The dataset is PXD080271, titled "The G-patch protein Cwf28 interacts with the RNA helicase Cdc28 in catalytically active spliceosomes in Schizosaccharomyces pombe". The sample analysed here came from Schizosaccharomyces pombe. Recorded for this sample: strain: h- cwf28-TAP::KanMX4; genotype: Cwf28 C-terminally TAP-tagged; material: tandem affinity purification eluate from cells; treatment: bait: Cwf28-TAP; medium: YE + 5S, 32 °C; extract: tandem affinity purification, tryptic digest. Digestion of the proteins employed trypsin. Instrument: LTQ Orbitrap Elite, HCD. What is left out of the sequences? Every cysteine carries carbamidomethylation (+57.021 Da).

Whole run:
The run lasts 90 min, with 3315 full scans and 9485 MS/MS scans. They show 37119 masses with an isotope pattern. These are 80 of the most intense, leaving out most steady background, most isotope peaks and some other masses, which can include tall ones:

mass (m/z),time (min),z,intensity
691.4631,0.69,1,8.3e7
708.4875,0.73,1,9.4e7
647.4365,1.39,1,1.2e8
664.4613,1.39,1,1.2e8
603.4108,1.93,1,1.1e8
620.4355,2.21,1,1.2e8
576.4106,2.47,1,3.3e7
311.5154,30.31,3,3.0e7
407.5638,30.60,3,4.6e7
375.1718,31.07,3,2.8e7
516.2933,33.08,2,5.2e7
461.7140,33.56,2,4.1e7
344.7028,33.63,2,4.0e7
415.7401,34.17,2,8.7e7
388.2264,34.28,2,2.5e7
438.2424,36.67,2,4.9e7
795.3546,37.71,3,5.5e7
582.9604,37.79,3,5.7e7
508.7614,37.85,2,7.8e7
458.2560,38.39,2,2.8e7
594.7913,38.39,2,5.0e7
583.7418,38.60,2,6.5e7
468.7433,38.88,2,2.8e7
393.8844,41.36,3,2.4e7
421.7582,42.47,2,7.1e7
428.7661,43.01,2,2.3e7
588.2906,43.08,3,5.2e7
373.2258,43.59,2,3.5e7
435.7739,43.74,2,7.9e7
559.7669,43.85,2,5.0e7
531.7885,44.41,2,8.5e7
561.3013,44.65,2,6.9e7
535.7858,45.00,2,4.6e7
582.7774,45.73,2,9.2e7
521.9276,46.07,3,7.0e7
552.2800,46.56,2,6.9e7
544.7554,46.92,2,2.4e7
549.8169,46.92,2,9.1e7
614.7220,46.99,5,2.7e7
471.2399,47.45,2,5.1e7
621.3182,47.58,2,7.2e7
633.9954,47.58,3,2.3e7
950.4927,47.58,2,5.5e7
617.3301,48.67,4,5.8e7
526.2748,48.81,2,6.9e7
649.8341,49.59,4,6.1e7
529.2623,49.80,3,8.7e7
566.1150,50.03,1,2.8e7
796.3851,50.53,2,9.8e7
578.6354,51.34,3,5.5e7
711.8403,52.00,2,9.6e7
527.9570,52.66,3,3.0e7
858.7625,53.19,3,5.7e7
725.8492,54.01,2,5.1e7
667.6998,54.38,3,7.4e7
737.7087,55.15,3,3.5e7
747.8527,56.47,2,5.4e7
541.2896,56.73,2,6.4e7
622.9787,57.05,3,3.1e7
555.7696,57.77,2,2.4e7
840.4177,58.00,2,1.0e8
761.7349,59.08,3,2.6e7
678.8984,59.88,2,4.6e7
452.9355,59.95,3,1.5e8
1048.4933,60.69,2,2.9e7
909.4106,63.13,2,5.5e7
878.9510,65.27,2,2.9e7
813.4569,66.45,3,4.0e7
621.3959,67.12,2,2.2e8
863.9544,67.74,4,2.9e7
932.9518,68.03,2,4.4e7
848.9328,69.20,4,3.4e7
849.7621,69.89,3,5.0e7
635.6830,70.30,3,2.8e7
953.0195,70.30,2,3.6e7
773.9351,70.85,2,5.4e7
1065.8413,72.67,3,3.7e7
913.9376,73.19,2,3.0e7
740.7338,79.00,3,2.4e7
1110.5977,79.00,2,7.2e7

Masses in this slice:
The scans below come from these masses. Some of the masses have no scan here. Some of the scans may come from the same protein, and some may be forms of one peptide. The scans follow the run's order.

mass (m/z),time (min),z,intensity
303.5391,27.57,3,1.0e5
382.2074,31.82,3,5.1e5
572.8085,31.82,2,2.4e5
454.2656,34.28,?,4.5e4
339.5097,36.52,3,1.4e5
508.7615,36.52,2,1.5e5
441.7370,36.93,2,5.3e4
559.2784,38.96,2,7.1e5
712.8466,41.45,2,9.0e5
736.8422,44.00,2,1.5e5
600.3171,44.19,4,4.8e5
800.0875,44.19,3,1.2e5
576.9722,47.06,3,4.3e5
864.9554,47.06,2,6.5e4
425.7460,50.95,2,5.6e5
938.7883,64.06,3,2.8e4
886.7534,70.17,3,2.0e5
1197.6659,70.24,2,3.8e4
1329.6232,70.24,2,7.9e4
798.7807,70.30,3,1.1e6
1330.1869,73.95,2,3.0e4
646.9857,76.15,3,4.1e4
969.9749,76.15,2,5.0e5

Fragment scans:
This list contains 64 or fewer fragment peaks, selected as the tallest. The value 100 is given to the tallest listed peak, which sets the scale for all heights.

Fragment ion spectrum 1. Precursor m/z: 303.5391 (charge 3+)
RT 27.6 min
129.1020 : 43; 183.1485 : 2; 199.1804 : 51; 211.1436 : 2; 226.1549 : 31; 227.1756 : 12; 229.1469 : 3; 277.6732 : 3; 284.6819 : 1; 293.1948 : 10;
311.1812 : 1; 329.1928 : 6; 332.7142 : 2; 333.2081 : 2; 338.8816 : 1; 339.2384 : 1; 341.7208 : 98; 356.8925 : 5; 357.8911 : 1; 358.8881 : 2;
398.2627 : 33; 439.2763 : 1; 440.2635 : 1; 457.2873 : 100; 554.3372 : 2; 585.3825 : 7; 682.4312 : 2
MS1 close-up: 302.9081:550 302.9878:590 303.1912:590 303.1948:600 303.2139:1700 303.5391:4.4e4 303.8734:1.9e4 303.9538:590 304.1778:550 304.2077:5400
Interpretation: ILPKPGRK (98%)
Protein: Small ribosomal subunit protein eS7 (rps7, Q10101)
Peak identities: y4 (457.29), y4²⁺ (229.15), y5 (585.38), y5²⁺ (293.19), y6 (682.43), y6²⁺ (341.72), y7²⁺ (398.26), b2 (227.18), y1-H2O (129.10), y4-H2O (439.28), y4-NH3 (440.26), y5-NH3²⁺ (284.68), y6-NH3²⁺ (333.21), a2 (199.18), LP-CO internal (183.15), LP internal (211.14), PK internal (226.15), PGR internal (311.18), LPK internal (339.24)

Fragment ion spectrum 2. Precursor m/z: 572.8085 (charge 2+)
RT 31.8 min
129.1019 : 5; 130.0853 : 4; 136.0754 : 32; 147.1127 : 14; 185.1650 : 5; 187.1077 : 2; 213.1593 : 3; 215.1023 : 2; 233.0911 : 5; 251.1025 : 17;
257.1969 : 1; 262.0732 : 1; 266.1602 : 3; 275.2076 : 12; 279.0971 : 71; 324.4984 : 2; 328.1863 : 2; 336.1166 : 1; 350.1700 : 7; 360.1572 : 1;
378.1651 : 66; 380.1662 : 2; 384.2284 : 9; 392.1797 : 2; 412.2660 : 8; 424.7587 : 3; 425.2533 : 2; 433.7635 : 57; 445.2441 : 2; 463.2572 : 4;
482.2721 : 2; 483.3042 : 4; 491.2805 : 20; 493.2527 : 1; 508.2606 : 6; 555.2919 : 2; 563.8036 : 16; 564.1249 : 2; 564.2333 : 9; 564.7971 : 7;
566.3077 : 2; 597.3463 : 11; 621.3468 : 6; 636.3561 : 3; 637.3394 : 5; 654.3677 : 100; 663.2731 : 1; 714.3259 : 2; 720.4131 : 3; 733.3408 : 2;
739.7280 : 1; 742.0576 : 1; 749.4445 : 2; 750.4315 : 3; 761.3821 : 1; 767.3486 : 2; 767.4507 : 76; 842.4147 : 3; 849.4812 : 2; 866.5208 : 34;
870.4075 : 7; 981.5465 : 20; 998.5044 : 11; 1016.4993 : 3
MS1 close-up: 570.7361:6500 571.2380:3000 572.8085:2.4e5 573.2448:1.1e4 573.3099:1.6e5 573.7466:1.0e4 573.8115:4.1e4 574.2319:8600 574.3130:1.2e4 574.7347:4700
Interpretation: YDVLGNAHKK (99%)
Protein: Pre-mRNA-processing protein 45 (prp45, Q09882)
Peak identities: y1 (147.11), y2 (275.21), y3 (412.27), y4 (483.30), y5 (597.35), y6 (654.37), y7 (767.45), y7²⁺ (384.23), y8 (866.52), y8²⁺ (433.76), y9 (981.55), y9²⁺ (491.28), b2 (279.10), b3 (378.17), b8 (870.41), b9 (998.50), y1-H2O (129.10), y1-NH3 (130.09), y2-H2O (257.20), y6-NH3 (637.34), y7-NH3 (750.43), y8-NH3²⁺ (425.25), y9-H2O²⁺ (482.27), b3-H2O (360.16), a2 (251.10), a3 (350.17), a8 (842.41), precursor-H2O²⁺ (563.80), VL-CO internal (185.17), DV-CO internal (187.11), VL internal (213.16), DV internal (215.10), HK internal (266.16), DVL internal (328.19), GNAH internal (380.17), immonium Y (136.08)

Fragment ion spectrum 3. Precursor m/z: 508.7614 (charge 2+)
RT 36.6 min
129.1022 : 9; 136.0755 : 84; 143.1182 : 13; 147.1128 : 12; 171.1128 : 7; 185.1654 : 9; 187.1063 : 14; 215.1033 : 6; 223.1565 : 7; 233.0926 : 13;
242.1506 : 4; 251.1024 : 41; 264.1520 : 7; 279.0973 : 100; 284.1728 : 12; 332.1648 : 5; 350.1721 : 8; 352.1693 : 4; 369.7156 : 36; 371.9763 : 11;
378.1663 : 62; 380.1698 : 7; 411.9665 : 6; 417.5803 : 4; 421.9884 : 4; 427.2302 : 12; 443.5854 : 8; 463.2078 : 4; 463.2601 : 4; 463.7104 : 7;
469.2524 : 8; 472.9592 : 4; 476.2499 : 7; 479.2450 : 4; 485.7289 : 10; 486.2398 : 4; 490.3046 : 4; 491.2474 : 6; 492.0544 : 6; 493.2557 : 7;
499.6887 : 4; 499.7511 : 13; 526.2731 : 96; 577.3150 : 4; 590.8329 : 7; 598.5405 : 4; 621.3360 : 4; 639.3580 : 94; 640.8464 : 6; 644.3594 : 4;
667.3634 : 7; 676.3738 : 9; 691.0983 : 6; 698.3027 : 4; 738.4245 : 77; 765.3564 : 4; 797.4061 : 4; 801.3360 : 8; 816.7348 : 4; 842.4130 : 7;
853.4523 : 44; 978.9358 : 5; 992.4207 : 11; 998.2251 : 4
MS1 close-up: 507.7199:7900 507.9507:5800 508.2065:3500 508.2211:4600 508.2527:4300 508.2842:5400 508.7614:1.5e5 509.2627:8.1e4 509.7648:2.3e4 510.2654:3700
Compared with scan 2, the neutral mass is about 128.09 Da lighter. Shared peaks include that scan's b2, b3 and y1. Shifted by that mass: that scan's y3 to 284.17 (y2 here), y5 to 469.25 (y4 here), y6 to 526.27 (y5 here), y7 to 639.36 (y6 here), y8 to 738.42 (y7 here).
Interpretation: YDVLGNAHK (99%)
Protein: Pre-mRNA-processing protein 45 (prp45, Q09882)
Peak identities: y1 (147.11), y2 (284.17), y4 (469.25), y5 (526.27), y6 (639.36), y7 (738.42), y7²⁺ (369.72), y8 (853.45), y8²⁺ (427.23), b2 (279.10), b3 (378.17), b4 (491.25), y1-H2O (129.10), a2 (251.10), a3 (350.17), precursor-H2O²⁺ (499.75), LG-CO internal (143.12), LG internal (171.11), DV-CO internal (187.11), DV internal (215.10), GNAH internal (380.17), immonium Y (136.08)

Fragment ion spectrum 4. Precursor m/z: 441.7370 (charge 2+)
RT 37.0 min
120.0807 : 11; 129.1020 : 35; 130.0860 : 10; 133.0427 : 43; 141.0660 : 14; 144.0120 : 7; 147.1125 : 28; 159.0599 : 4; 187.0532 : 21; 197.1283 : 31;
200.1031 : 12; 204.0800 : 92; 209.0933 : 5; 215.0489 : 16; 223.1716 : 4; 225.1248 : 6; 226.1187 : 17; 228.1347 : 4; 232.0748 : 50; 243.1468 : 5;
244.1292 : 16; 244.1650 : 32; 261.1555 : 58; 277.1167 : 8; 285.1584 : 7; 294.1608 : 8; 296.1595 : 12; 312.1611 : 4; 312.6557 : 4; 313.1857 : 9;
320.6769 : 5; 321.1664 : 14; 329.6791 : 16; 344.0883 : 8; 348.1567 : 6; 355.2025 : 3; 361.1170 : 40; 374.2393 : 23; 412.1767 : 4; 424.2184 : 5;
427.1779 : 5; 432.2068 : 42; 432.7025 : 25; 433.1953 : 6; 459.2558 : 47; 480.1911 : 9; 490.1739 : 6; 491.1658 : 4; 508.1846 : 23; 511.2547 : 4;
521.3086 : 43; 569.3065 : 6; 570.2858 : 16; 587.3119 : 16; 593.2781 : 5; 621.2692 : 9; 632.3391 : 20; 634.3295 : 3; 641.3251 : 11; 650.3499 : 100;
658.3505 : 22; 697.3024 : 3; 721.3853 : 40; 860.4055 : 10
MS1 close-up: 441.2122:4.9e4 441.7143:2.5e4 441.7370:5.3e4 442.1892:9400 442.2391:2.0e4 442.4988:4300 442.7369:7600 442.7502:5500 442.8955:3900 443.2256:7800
Interpretation: (-17.03)-QIAQSQPK (99%)
Protein: Pre-mRNA-processing protein 45 (prp45, Q09882)
Peak identities: y1 (147.11), y2 (244.17), y4 (459.26), y5 (587.31), y5²⁺ (294.16), y6 (658.35), y6²⁺ (329.68), b2 (225.12), b3 (296.16), b4 (424.22), b5 (511.25), y1-H2O (129.10), y1-NH3 (130.09), y5-H2O (569.31), y5-NH3 (570.29), y5-H2O²⁺ (285.16), y6-NH3 (641.33), y6-H2O²⁺ (320.68), y6-NH3²⁺ (321.17), a2 (197.13), IAQ internal (313.19)

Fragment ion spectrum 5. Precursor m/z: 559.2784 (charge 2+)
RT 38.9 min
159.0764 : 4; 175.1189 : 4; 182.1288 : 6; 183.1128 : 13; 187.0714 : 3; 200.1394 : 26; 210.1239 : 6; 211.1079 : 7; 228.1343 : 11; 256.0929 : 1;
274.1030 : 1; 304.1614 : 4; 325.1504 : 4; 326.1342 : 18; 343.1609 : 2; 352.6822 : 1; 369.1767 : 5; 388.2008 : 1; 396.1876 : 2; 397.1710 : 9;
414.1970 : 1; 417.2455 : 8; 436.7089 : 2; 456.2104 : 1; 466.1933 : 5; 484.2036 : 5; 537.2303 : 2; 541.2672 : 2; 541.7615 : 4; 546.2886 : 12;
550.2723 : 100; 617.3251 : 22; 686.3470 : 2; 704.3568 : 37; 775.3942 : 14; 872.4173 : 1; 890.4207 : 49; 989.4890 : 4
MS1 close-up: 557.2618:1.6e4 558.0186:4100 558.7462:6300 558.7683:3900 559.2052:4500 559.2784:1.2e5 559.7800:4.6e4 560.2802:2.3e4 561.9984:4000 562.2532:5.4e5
Interpretation: QVDASAELER (99%)
Protein: Pre-mRNA-processing protein 45 (prp45, Q09882)
Peak identities: y1 (175.12), y2 (304.16), y3 (417.25), y4 (546.29), y5 (617.33), y6 (704.36), y6²⁺ (352.68), y7 (775.39), y7²⁺ (388.20), y8 (890.42), y9 (989.49), b2 (228.13), b3 (343.16), b4 (414.20), y6-H2O (686.35), y8-H2O (872.42), y8-H2O²⁺ (436.71), b2-H2O (210.12), b2-NH3 (211.11), b3-H2O (325.15), b3-NH3 (326.13), b4-H2O (396.19), b4-NH3 (397.17), b5-NH3 (484.20), a2 (200.14), precursor-H2O²⁺ (550.27), AS internal (159.08), DA internal (187.07), DAS-H2O internal (256.09), DAS internal (274.10)

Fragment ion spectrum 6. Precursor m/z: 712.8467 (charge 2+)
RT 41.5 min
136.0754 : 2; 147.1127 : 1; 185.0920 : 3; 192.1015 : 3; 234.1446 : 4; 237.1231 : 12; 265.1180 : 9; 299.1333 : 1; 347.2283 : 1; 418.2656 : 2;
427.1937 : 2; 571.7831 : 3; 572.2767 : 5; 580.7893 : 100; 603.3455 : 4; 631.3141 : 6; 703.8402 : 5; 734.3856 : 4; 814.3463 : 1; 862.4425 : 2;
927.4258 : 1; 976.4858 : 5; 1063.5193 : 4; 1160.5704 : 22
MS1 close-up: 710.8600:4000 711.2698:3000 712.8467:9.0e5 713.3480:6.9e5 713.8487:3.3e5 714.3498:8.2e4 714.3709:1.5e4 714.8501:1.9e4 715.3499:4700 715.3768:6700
Interpretation: YTPSNQMGQALSK (99%)
Protein: Pre-mRNA-processing protein 45 (prp45, Q09882)
Peak identities: y1 (147.11), y2 (234.14), y3 (347.23), y4 (418.27), y6 (603.35), y7 (734.39), y8 (862.44), y9 (976.49), y10 (1063.52), y11 (1160.57), y11²⁺ (580.79), y12²⁺ (631.31), b2 (265.12), y11-H2O²⁺ (571.78), y11-NH3²⁺ (572.28), a2 (237.12), precursor-H2O²⁺ (703.84), PS internal (185.09), PSN internal (299.13), PSNQ internal (427.19), immonium Y (136.08)

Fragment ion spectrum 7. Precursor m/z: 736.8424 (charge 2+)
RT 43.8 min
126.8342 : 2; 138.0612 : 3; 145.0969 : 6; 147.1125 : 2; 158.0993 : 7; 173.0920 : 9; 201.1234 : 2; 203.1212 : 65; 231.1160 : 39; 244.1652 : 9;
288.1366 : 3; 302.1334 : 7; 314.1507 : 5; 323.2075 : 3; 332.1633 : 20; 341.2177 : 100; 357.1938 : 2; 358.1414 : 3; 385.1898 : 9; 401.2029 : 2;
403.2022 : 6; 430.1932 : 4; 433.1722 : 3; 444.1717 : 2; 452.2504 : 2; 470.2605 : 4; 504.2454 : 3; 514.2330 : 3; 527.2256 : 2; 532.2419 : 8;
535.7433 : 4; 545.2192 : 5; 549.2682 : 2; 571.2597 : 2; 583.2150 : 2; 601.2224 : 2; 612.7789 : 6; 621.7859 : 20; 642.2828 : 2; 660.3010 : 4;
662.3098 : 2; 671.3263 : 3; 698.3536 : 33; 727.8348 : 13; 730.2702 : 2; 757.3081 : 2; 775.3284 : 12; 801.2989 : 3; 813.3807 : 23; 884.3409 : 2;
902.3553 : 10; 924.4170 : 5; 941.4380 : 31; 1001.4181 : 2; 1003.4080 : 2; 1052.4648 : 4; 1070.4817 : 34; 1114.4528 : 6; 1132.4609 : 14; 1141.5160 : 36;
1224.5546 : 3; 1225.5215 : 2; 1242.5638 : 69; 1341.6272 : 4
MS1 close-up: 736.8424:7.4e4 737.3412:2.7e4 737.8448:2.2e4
Interpretation: MVTAEQDPMEPPK (99%)
Protein: Pre-mRNA-processing protein 45 (prp45, Q09882)
Peak identities: y1 (147.11), y2 (244.17), y3 (341.22), y4 (470.26), y6 (698.35), y7 (813.38), y8 (941.44), y9 (1070.48), y9²⁺ (535.74), y10 (1141.52), y10²⁺ (571.26), y11 (1242.56), y11²⁺ (621.79), y12 (1341.63), y12²⁺ (671.33), b2 (231.12), b3 (332.16), b4 (403.20), b5 (532.24), b6 (660.30), b7 (775.33), b10 (1132.46), y3-H2O (323.21), y4-H2O (452.25), y8-NH3 (924.42), y9-H2O (1052.46), y9-NH3²⁺ (527.23), y11-H2O (1224.55), y11-H2O²⁺ (612.78), y12-H2O²⁺ (662.31), b3-H2O (314.15), b4-H2O (385.19), b5-H2O (514.23), b10-H2O (1114.45), a2 (203.12), a5 (504.25), precursor-H2O²⁺ (727.83), TA-CO internal (145.10), TA internal (173.09), VT internal (201.12), TAE internal (302.13), PME internal (358.14), VTAE internal (401.20), TAEQ internal (430.19), AEQD internal (444.17)

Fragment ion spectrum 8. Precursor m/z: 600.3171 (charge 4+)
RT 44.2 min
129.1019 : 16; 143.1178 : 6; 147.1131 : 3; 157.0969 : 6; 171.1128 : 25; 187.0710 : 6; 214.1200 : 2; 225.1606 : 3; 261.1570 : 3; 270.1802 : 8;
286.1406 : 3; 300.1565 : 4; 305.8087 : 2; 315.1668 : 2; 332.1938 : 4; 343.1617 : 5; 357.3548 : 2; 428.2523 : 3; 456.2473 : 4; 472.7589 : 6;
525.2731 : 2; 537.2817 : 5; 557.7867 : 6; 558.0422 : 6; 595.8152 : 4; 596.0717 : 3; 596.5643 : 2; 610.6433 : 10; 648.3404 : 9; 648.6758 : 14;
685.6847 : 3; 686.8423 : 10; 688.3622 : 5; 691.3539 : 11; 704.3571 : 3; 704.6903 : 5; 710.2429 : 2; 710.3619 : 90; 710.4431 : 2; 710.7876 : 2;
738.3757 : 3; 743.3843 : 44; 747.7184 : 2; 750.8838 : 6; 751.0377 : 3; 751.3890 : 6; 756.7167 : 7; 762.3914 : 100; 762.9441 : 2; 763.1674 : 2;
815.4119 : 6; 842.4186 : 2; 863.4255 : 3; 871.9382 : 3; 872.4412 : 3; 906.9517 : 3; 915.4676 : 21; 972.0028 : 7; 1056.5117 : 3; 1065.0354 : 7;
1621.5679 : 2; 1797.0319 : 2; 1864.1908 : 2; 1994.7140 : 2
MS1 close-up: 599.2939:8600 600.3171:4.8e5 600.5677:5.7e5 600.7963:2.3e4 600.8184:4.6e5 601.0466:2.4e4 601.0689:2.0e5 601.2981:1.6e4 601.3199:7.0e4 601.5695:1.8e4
Interpretation: LGVGEISLEKPSDEQKQEVANK (99%)
Protein: Pre-mRNA-processing protein 45 (prp45, Q09882)
Peak identities: y1 (147.11), y2 (261.16), y3 (332.19), y6 (688.36), y8²⁺ (472.76), y9²⁺ (537.28), y12²⁺ (686.84), y13²⁺ (750.88), y14²⁺ (815.41), y15²⁺ (871.94), y16²⁺ (915.47), y16³⁺ (610.64), y17²⁺ (972.00), y17³⁺ (648.34), y18³⁺ (691.35), y19²⁺ (1065.04), y19³⁺ (710.36), y20³⁺ (743.38), y20⁴⁺ (557.79), y21³⁺ (762.39), b2 (171.11), b3 (270.18), b5 (456.25), b21³⁺ (751.39), y1-H2O (129.10), y3-NH3 (315.17), y9-NH3 (1056.51), y15-NH3²⁺ (863.43), y16-NH3²⁺ (906.95), a2 (143.12), a5 (428.25), precursor-H2O⁴⁺ (595.82), precursor-NH3⁴⁺ (596.07), GV internal (157.10), GE internal (187.07), GVG internal (214.12), VGE internal (286.14), GEI internal (300.16), GVGE internal (343.16), y20⁴⁺ 13C (558.04), y17³⁺ 13C (648.68), y15²⁺ 13C (872.44)

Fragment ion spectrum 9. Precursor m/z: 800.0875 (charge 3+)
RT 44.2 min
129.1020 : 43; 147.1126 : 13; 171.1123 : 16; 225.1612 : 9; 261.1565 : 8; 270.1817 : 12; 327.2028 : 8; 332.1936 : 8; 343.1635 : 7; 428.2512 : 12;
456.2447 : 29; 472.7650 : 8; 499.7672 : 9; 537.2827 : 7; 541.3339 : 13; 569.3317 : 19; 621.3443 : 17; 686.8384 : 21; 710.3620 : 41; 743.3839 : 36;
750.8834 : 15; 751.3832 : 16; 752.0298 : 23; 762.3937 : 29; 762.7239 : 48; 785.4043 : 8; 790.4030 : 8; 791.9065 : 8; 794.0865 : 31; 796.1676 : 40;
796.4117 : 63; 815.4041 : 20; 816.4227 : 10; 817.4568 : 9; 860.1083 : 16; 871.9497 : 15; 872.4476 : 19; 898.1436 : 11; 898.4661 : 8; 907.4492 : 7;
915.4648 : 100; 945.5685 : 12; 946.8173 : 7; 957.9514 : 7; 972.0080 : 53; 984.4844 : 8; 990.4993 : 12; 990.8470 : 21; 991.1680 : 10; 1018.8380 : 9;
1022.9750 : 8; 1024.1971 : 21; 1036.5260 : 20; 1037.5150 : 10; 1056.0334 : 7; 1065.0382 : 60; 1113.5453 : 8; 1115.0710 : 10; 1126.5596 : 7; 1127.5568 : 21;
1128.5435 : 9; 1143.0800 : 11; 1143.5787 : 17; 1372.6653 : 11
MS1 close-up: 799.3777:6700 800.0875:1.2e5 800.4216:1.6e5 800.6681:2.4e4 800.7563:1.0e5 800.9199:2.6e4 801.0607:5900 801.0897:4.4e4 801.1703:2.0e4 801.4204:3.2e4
Same neutral mass as scan 8, in a different charge state and at about the same time. Shared peaks include scan 8's y14²⁺, y15²⁺, y16²⁺, y17²⁺, y19²⁺, y19³⁺, y20³⁺ and y21³⁺.
Interpretation: LGVGEISLEKPSDEQKQEVANK (99%)
Protein: Pre-mRNA-processing protein 45 (prp45, Q09882)
Peak identities: y1 (147.11), y2 (261.16), y3 (332.19), y8²⁺ (472.77), y9²⁺ (537.28), y12 (1372.67), y12²⁺ (686.84), y13²⁺ (750.88), y14²⁺ (815.40), y15²⁺ (871.95), y16²⁺ (915.46), y17²⁺ (972.01), y18²⁺ (1036.53), y19²⁺ (1065.04), y19³⁺ (710.36), y20³⁺ (743.38), y21²⁺ (1143.08), y21³⁺ (762.39), b2 (171.11), b3 (270.18), b4 (327.20), b5 (456.24), b6 (569.33), b15²⁺ (791.91), b18²⁺ (984.48), b21²⁺ (1126.56), y1-H2O (129.10), y19-H2O²⁺ (1056.03), a5 (428.25), a6 (541.33), precursor-H2O³⁺ (794.09), GVGE internal (343.16), y13²⁺ 13C (751.38), y21³⁺ 13C (762.72), y15²⁺ 13C (872.45), y21²⁺ 13C (1143.58)

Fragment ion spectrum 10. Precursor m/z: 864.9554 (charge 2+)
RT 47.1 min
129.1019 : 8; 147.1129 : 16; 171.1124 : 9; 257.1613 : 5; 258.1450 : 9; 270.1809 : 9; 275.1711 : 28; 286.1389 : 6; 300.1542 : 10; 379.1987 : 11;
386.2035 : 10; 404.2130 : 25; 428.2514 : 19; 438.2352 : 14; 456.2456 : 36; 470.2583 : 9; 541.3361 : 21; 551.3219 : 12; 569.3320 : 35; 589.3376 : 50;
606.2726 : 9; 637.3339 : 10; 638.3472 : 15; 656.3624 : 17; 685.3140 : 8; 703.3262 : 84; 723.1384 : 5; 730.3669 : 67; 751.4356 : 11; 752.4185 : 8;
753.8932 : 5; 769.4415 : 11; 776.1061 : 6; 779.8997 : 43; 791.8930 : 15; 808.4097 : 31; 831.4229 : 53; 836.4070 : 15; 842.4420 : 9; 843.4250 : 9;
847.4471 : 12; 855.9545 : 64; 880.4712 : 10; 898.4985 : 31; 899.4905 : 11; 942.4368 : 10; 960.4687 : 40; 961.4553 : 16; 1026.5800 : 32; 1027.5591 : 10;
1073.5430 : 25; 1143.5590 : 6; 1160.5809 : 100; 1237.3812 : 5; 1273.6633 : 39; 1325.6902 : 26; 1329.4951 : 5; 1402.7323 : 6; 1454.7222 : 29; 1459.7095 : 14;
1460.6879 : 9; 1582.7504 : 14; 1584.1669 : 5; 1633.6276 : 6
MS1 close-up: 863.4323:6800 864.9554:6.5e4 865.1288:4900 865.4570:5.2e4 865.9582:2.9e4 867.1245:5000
Relative to scan 8, the neutral mass is about 669.34 Da lighter. Shared peaks include that scan's b2, b3, b5 and y1. Shifted by that mass, divided by the ion's charge: scan 8's y17²⁺ to 637.33 (y11²⁺ here), y19²⁺ to 730.37 (y13²⁺ here).
Interpretation: LGVGEISLEKPSDEQK (99%)
Protein: Pre-mRNA-processing protein 45 (prp45, Q09882)
Peak identities: y1 (147.11), y2 (275.17), y3 (404.21), y5 (606.27), y6 (703.33), y7 (831.42), y8 (960.47), y9 (1073.54), y10 (1160.58), y11 (1273.66), y11²⁺ (637.33), y13 (1459.71), y13²⁺ (730.37), y14²⁺ (779.90), y15²⁺ (808.41), b2 (171.11), b3 (270.18), b5 (456.25), b6 (569.33), b7 (656.36), b8 (769.44), b9 (898.50), b10 (1026.58), b13 (1325.69), b14 (1454.72), b15²⁺ (791.89), y1-H2O (129.10), y2-H2O (257.16), y2-NH3 (258.15), y3-H2O (386.20), y6-H2O (685.31), y10-NH3 (1143.56), b5-H2O (438.24), b6-H2O (551.32), b7-H2O (638.35), b8-H2O (751.44), b9-H2O (880.47), a5 (428.25), a6 (541.34), precursor-H2O²⁺ (855.95), VGE internal (286.14), GEI internal (300.15)

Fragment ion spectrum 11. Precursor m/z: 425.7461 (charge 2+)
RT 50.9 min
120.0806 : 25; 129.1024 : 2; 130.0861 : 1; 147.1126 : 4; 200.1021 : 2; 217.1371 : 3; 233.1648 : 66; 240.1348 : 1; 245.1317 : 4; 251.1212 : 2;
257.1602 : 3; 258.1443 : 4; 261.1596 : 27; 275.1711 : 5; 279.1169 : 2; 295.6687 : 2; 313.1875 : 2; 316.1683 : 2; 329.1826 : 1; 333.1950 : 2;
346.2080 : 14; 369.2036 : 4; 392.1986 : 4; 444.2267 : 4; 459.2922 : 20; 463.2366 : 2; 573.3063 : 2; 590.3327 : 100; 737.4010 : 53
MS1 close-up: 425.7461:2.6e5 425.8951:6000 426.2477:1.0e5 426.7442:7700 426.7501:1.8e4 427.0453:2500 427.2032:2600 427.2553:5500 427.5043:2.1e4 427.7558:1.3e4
Interpretation: LFMLAQK (99%)
Protein: Pre-mRNA-processing protein 45 (prp45, Q09882)
Peak identities: y1 (147.11), y2 (275.17), y3 (346.21), y4 (459.29), y5 (590.33), y5²⁺ (295.67), y6 (737.40), y6²⁺ (369.20), b2 (261.16), b3 (392.20), y1-H2O (129.10), y1-NH3 (130.09), y2-H2O (257.16), y2-NH3 (258.14), y3-NH3 (329.18), y5-NH3 (573.31), a2 (233.16), AQ internal (200.10), ML-CO internal (217.14), ML internal (245.13), FM-CO internal (251.12), FM internal (279.12), LAQ internal (313.19), MLA internal (316.17), MLAQ internal (444.23), FMLA internal (463.24), immonium F (120.08)

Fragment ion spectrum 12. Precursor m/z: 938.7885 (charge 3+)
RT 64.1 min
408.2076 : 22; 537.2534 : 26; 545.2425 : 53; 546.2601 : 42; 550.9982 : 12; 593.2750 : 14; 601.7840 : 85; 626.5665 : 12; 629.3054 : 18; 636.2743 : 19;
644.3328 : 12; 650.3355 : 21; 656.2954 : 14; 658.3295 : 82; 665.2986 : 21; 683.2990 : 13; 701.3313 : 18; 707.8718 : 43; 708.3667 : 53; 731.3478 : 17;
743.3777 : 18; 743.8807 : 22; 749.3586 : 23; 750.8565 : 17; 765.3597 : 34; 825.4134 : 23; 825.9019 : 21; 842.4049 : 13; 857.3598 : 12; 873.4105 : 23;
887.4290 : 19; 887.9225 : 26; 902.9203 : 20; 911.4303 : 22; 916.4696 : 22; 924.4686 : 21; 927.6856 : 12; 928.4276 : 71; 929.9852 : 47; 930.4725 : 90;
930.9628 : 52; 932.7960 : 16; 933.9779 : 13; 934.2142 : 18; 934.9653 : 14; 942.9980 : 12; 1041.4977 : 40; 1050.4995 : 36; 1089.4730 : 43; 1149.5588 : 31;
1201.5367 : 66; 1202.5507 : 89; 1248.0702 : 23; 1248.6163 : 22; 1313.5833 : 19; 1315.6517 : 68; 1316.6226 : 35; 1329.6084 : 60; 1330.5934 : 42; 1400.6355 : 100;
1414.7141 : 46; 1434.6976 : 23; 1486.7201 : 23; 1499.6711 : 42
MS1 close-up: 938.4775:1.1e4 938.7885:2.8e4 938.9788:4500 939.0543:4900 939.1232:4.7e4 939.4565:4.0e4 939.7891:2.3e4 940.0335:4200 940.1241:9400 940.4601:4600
Interpretation: RSSSQPTETDLLVAQCLYDLESSSK (99%)
Protein: Small ribosomal subunit protein eS7 (rps7, Q10101)
Peak identities: y4 (408.21), y5 (537.25), y6 (650.34), y7 (765.36), y8 (928.43), y9 (1041.50), y10 (1201.54), y11 (1329.61), y11²⁺ (665.30), y12 (1400.64), b5 (546.26), b8 (873.41), b10 (1089.47), b10²⁺ (545.24), b11 (1202.55), b11²⁺ (601.78), b12 (1315.65), b12²⁺ (658.33), b13 (1414.71), b13²⁺ (707.87), b14²⁺ (743.38), b16²⁺ (887.43), y11-H2O²⁺ (656.30), b11-NH3²⁺ (593.28), b17-H2O²⁺ (934.97), precursor-H2O³⁺ (932.80), b14²⁺ 13C (743.88)

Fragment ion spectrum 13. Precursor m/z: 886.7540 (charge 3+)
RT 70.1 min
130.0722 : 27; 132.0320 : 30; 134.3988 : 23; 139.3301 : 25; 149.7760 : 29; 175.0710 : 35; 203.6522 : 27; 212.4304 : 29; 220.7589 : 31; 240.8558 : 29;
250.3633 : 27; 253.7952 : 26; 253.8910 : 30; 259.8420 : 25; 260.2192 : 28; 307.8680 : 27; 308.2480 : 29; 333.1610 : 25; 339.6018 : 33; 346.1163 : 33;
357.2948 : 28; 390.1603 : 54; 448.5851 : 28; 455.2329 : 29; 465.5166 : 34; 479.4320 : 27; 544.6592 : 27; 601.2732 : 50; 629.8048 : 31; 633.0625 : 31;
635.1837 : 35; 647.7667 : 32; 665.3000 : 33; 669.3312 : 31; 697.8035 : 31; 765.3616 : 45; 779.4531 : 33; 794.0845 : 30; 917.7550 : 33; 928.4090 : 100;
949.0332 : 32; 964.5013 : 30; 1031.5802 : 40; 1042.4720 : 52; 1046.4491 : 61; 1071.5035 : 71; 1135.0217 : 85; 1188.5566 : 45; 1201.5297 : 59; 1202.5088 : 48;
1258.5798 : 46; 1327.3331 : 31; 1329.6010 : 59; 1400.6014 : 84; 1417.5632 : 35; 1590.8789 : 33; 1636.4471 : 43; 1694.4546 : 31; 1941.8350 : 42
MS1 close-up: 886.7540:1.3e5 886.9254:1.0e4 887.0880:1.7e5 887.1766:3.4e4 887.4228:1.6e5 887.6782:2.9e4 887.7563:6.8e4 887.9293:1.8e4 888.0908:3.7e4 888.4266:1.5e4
Against scan 12, the neutral mass is about 156.10 Da lighter. The peaks in common include that scan's y7, y8, y10, y11 and y11²⁺. Shifted by that mass: scan 12's b5 to 390.16 (b4 here), b11 to 1046.45 (b10 here).
Interpretation: SSSQPTETDLLVAQCLYDLESSSK (90%)
Protein: Small ribosomal subunit protein eS7 (rps7, Q10101)
Peak identities: y7 (765.36), y8 (928.41), y10 (1201.53), y10²⁺ (601.27), y11 (1329.60), y11²⁺ (665.30), b2 (175.07), b4 (390.16), b10 (1046.45)

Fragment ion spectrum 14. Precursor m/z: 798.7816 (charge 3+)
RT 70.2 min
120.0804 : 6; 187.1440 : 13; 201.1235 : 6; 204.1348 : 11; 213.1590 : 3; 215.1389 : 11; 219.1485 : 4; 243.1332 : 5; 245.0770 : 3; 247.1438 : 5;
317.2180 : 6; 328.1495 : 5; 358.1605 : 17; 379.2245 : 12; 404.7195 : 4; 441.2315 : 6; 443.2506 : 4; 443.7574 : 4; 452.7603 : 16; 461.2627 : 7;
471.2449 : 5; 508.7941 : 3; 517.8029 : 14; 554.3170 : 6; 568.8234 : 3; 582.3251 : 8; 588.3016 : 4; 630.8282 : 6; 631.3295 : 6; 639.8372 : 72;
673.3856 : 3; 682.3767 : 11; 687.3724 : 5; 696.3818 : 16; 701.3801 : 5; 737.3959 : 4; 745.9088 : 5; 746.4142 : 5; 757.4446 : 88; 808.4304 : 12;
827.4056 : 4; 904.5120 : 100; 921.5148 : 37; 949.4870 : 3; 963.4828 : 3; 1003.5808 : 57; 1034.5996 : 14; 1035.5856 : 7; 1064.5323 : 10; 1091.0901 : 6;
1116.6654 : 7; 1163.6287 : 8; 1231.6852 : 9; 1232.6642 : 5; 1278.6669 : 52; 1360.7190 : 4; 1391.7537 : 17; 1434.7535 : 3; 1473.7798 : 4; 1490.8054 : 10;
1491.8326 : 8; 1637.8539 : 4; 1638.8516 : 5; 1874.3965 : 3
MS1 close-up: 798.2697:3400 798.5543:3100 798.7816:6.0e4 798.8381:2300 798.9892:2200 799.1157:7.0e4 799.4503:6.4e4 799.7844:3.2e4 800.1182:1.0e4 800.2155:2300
Interpretation: TLTAVHNAILEDIVFPTEIIGK (99%)
Protein: Small ribosomal subunit protein eS7 (rps7, Q10101)
Peak identities: y2 (204.13), y3 (317.22), y7 (757.44), y7²⁺ (379.22), y8 (904.51), y8²⁺ (452.76), y9 (1003.58), y10 (1116.67), y11 (1231.69), b2 (215.14), b7 (737.40), b8 (808.43), b8²⁺ (404.72), b9 (921.51), b9²⁺ (461.26), b10 (1034.60), b10²⁺ (517.80), b11²⁺ (582.33), b12 (1278.67), b12²⁺ (639.84), b13 (1391.75), b13²⁺ (696.38), b14²⁺ (745.91), y8-H2O²⁺ (443.76), b10-H2O²⁺ (508.79), b12-H2O²⁺ (630.83), b12-NH3²⁺ (631.33), b13-H2O²⁺ (687.37), a2 (187.14), IV internal (213.16), VF-CO internal (219.15), LE internal (243.13), ED internal (245.08), VF internal (247.14), PTE internal (328.15), LED internal (358.16), PTEI internal (441.23), ILED internal (471.24), PTEII internal (554.32), immonium F (120.08), b14²⁺ 13C (746.41)

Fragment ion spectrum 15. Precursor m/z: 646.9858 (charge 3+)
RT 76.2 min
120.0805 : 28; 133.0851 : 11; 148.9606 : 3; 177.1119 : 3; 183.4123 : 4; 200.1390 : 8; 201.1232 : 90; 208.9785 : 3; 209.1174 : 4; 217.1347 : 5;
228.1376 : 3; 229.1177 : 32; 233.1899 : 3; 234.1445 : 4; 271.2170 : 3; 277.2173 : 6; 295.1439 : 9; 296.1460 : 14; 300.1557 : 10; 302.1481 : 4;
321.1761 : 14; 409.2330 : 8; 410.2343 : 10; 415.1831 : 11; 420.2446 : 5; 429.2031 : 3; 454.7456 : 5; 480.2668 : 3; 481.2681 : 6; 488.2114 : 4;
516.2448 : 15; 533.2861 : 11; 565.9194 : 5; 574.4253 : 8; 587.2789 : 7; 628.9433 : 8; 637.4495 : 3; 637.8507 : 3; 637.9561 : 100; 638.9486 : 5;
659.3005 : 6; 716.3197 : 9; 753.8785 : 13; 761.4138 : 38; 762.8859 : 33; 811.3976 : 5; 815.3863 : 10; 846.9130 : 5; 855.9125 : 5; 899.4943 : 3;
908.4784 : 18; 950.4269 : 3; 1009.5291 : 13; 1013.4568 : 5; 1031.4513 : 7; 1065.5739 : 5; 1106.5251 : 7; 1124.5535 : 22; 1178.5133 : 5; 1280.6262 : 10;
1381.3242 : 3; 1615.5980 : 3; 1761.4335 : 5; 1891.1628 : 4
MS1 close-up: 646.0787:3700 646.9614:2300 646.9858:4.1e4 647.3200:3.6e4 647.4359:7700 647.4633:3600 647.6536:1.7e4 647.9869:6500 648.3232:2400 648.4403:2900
Interpretation: DIADPFGVDTFLNNVSSK (99%)
Protein: Pre-mRNA-processing protein 45 (prp45, Q09882)
Peak identities: y2 (234.14), y3 (321.18), y4 (420.24), y7 (761.41), y8 (908.48), y8²⁺ (454.75), y9 (1009.53), y10 (1124.55), y12 (1280.63), y14²⁺ (762.89), y16²⁺ (855.91), b2 (229.12), b3 (300.16), b4 (415.18), b6 (659.30), b7 (716.32), b8 (815.39), b10 (1031.45), b11 (1178.51), y14-H2O²⁺ (753.88), y15-H2O²⁺ (811.40), y16-H2O²⁺ (846.91), b10-H2O (1013.46), a2 (201.12), PFG internal (302.15), PFGVD internal (516.24), immonium F (120.08)

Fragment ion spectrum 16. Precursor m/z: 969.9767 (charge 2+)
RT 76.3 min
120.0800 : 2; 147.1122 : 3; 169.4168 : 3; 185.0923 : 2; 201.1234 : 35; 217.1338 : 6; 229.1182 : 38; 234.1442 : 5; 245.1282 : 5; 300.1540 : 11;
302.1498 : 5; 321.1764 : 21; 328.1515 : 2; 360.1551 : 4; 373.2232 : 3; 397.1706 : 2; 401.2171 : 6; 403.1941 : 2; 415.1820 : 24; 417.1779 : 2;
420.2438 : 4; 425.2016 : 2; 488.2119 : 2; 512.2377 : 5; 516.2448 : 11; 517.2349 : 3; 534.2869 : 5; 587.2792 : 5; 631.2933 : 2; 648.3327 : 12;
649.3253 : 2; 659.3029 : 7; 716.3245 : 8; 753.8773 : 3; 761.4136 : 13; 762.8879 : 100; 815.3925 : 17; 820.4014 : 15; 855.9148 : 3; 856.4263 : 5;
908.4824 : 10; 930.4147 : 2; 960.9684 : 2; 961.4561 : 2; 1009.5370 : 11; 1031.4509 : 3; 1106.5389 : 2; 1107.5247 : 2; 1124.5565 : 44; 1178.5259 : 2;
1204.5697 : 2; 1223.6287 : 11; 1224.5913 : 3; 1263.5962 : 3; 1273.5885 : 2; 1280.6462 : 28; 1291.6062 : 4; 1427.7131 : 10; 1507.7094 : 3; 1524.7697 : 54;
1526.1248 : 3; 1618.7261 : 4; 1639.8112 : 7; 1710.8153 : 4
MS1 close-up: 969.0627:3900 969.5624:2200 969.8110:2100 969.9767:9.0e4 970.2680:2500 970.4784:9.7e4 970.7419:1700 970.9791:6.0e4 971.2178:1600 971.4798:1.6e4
Same neutral mass as scan 15, in a different charge state and at about the same time. The peaks in common include scan 15's y4, y7, y8, y9, y10, y12, y14²⁺ and y16²⁺.
Interpretation: DIADPFGVDTFLNNVSSK (99%)
Protein: Pre-mRNA-processing protein 45 (prp45, Q09882)
Peak identities: y1 (147.11), y2 (234.14), y3 (321.18), y4 (420.24), y5 (534.29), y6 (648.33), y7 (761.41), y8 (908.48), y9 (1009.54), y10 (1124.56), y11 (1223.63), y12 (1280.65), y13 (1427.71), y14 (1524.77), y14²⁺ (762.89), y15²⁺ (820.40), y16 (1710.82), y16²⁺ (855.91), b2 (229.12), b3 (300.15), b4 (415.18), b5 (512.24), b6 (659.30), b7 (716.32), b8 (815.39), b9 (930.41), b11 (1178.53), b12 (1291.61), y10-H2O (1106.54), y10-NH3 (1107.52), y14-H2O²⁺ (753.88), b4-H2O (397.17), a2 (201.12), precursor-H2O²⁺ (960.97), precursor-NH3²⁺ (961.46), PF-CO internal (217.13), PF internal (245.13), PFG internal (302.15), DPF internal (360.16), PFGV internal (401.22), DPFG internal (417.18), PFGVD internal (516.24), immonium F (120.08)

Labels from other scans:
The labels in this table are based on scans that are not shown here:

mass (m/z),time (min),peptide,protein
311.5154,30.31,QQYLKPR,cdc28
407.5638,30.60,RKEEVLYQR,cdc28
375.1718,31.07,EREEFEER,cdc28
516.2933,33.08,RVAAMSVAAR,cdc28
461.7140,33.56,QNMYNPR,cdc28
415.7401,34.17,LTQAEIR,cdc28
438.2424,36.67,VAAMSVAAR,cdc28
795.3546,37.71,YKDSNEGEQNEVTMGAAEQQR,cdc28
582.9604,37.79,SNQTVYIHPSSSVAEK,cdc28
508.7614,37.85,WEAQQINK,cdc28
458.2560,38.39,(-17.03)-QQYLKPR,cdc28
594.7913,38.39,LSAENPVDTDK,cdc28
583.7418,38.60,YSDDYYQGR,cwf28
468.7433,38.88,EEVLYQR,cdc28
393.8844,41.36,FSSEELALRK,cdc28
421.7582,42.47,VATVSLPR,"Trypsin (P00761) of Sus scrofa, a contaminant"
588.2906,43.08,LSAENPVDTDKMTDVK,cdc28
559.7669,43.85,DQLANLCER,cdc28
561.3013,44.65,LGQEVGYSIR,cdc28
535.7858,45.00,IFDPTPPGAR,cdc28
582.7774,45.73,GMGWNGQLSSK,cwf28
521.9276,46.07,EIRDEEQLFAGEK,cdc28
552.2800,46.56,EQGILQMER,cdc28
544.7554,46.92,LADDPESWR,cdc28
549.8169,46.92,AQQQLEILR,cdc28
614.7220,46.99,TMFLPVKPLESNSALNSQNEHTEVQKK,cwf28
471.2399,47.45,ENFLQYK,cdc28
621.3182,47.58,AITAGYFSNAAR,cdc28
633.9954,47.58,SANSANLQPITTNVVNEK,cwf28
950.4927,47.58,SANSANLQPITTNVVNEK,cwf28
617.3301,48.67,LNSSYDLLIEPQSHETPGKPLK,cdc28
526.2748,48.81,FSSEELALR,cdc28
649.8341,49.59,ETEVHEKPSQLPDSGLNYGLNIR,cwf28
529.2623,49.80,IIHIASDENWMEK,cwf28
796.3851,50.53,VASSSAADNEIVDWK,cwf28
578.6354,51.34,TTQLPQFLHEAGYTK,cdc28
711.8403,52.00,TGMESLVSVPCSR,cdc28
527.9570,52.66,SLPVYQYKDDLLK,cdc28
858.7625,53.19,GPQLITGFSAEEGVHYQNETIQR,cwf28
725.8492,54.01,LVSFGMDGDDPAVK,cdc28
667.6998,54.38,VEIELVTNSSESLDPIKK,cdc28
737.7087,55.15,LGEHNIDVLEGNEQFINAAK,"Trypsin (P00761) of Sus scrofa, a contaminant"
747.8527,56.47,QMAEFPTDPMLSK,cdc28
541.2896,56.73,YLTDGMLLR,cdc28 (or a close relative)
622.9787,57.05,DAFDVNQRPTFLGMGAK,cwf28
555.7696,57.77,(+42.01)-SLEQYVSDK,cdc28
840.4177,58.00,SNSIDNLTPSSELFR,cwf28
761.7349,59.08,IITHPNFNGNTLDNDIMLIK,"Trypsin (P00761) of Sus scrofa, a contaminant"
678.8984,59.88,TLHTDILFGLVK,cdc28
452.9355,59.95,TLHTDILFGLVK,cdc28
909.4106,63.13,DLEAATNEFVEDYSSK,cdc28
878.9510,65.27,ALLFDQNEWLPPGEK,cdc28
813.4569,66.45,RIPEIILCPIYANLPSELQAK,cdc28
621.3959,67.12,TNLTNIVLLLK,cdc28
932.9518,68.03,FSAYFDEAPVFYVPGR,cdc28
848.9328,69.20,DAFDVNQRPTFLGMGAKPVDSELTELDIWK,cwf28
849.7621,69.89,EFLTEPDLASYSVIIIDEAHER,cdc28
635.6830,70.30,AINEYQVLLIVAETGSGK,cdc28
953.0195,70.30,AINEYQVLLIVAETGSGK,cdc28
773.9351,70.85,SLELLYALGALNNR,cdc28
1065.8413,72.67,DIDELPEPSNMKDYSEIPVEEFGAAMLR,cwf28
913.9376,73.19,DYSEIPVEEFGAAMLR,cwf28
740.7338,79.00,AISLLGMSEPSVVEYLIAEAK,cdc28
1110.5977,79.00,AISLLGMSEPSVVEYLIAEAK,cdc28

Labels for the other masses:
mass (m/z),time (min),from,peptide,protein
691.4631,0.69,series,"likely a PEG-type polymer or detergent, in a series 44.026 Da apart in neutral mass",-
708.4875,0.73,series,"likely a PEG-type polymer or detergent, in a series 44.026 Da apart in neutral mass",-
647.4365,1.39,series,"likely a PEG-type polymer or detergent, in a series 44.026 Da apart in neutral mass",-
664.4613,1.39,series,"likely a PEG-type polymer or detergent, in a series 44.026 Da apart in neutral mass",-
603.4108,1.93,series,"likely a PEG-type polymer or detergent, in a series 44.026 Da apart in neutral mass",-
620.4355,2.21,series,"likely a PEG-type polymer or detergent, in a series 44.026 Da apart in neutral mass",-
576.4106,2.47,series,"likely a PEG-type polymer or detergent, in a series 44.026 Da apart in neutral mass",-
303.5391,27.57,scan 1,ILPKPGRK,rps7
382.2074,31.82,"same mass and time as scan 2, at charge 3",YDVLGNAHKK,prp45
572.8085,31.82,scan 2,YDVLGNAHKK,prp45
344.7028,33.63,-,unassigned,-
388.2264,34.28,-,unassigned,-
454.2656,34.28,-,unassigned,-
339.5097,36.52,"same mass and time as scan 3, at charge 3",YDVLGNAHK,prp45
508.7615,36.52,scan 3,YDVLGNAHK,prp45
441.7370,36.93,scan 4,(-17.03)-QIAQSQPK,prp45
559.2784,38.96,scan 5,QVDASAELER,prp45
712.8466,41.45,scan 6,YTPSNQMGQALSK,prp45
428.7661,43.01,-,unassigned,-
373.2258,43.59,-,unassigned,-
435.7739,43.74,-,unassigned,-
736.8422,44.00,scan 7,MVTAEQDPMEPPK,prp45
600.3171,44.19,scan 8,LGVGEISLEKPSDEQKQEVANK,prp45
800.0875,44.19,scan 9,LGVGEISLEKPSDEQKQEVANK,prp45
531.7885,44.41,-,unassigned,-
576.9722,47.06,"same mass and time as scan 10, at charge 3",LGVGEISLEKPSDEQK,prp45
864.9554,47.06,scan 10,LGVGEISLEKPSDEQK,prp45
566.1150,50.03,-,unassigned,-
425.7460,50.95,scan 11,LFMLAQK,prp45
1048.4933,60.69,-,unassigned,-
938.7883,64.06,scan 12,RSSSQPTETDLLVAQCLYDLESSSK,rps7
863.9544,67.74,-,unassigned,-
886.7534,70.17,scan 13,SSSQPTETDLLVAQCLYDLESSSK,rps7
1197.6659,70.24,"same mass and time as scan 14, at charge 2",TLTAVHNAILEDIVFPTEIIGK,rps7
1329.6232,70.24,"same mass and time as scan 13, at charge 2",SSSQPTETDLLVAQCLYDLESSSK,rps7
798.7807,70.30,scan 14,TLTAVHNAILEDIVFPTEIIGK,rps7
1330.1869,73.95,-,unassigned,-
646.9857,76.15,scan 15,DIADPFGVDTFLNNVSSK,prp45
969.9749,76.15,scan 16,DIADPFGVDTFLNNVSSK,prp45

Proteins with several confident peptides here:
- Scans 1, 12, 13 and 14: 4 peptides of Small ribosomal subunit protein eS7 (rps7, Q10101). These scans cover residues 10-34, 100-107 and 119-140 of its 195 residues.
- Scans 2, 3, 4, 5, 6, 7, 8, 9, 10, 11, 15 and 16: 10 peptides of Pre-mRNA-processing protein 45 (prp45, Q09882). These scans cover residues 131-152, 164-171, 186-198, 204-216, 328-334, 493-502, 509-518 and 538-555 of its 557 residues.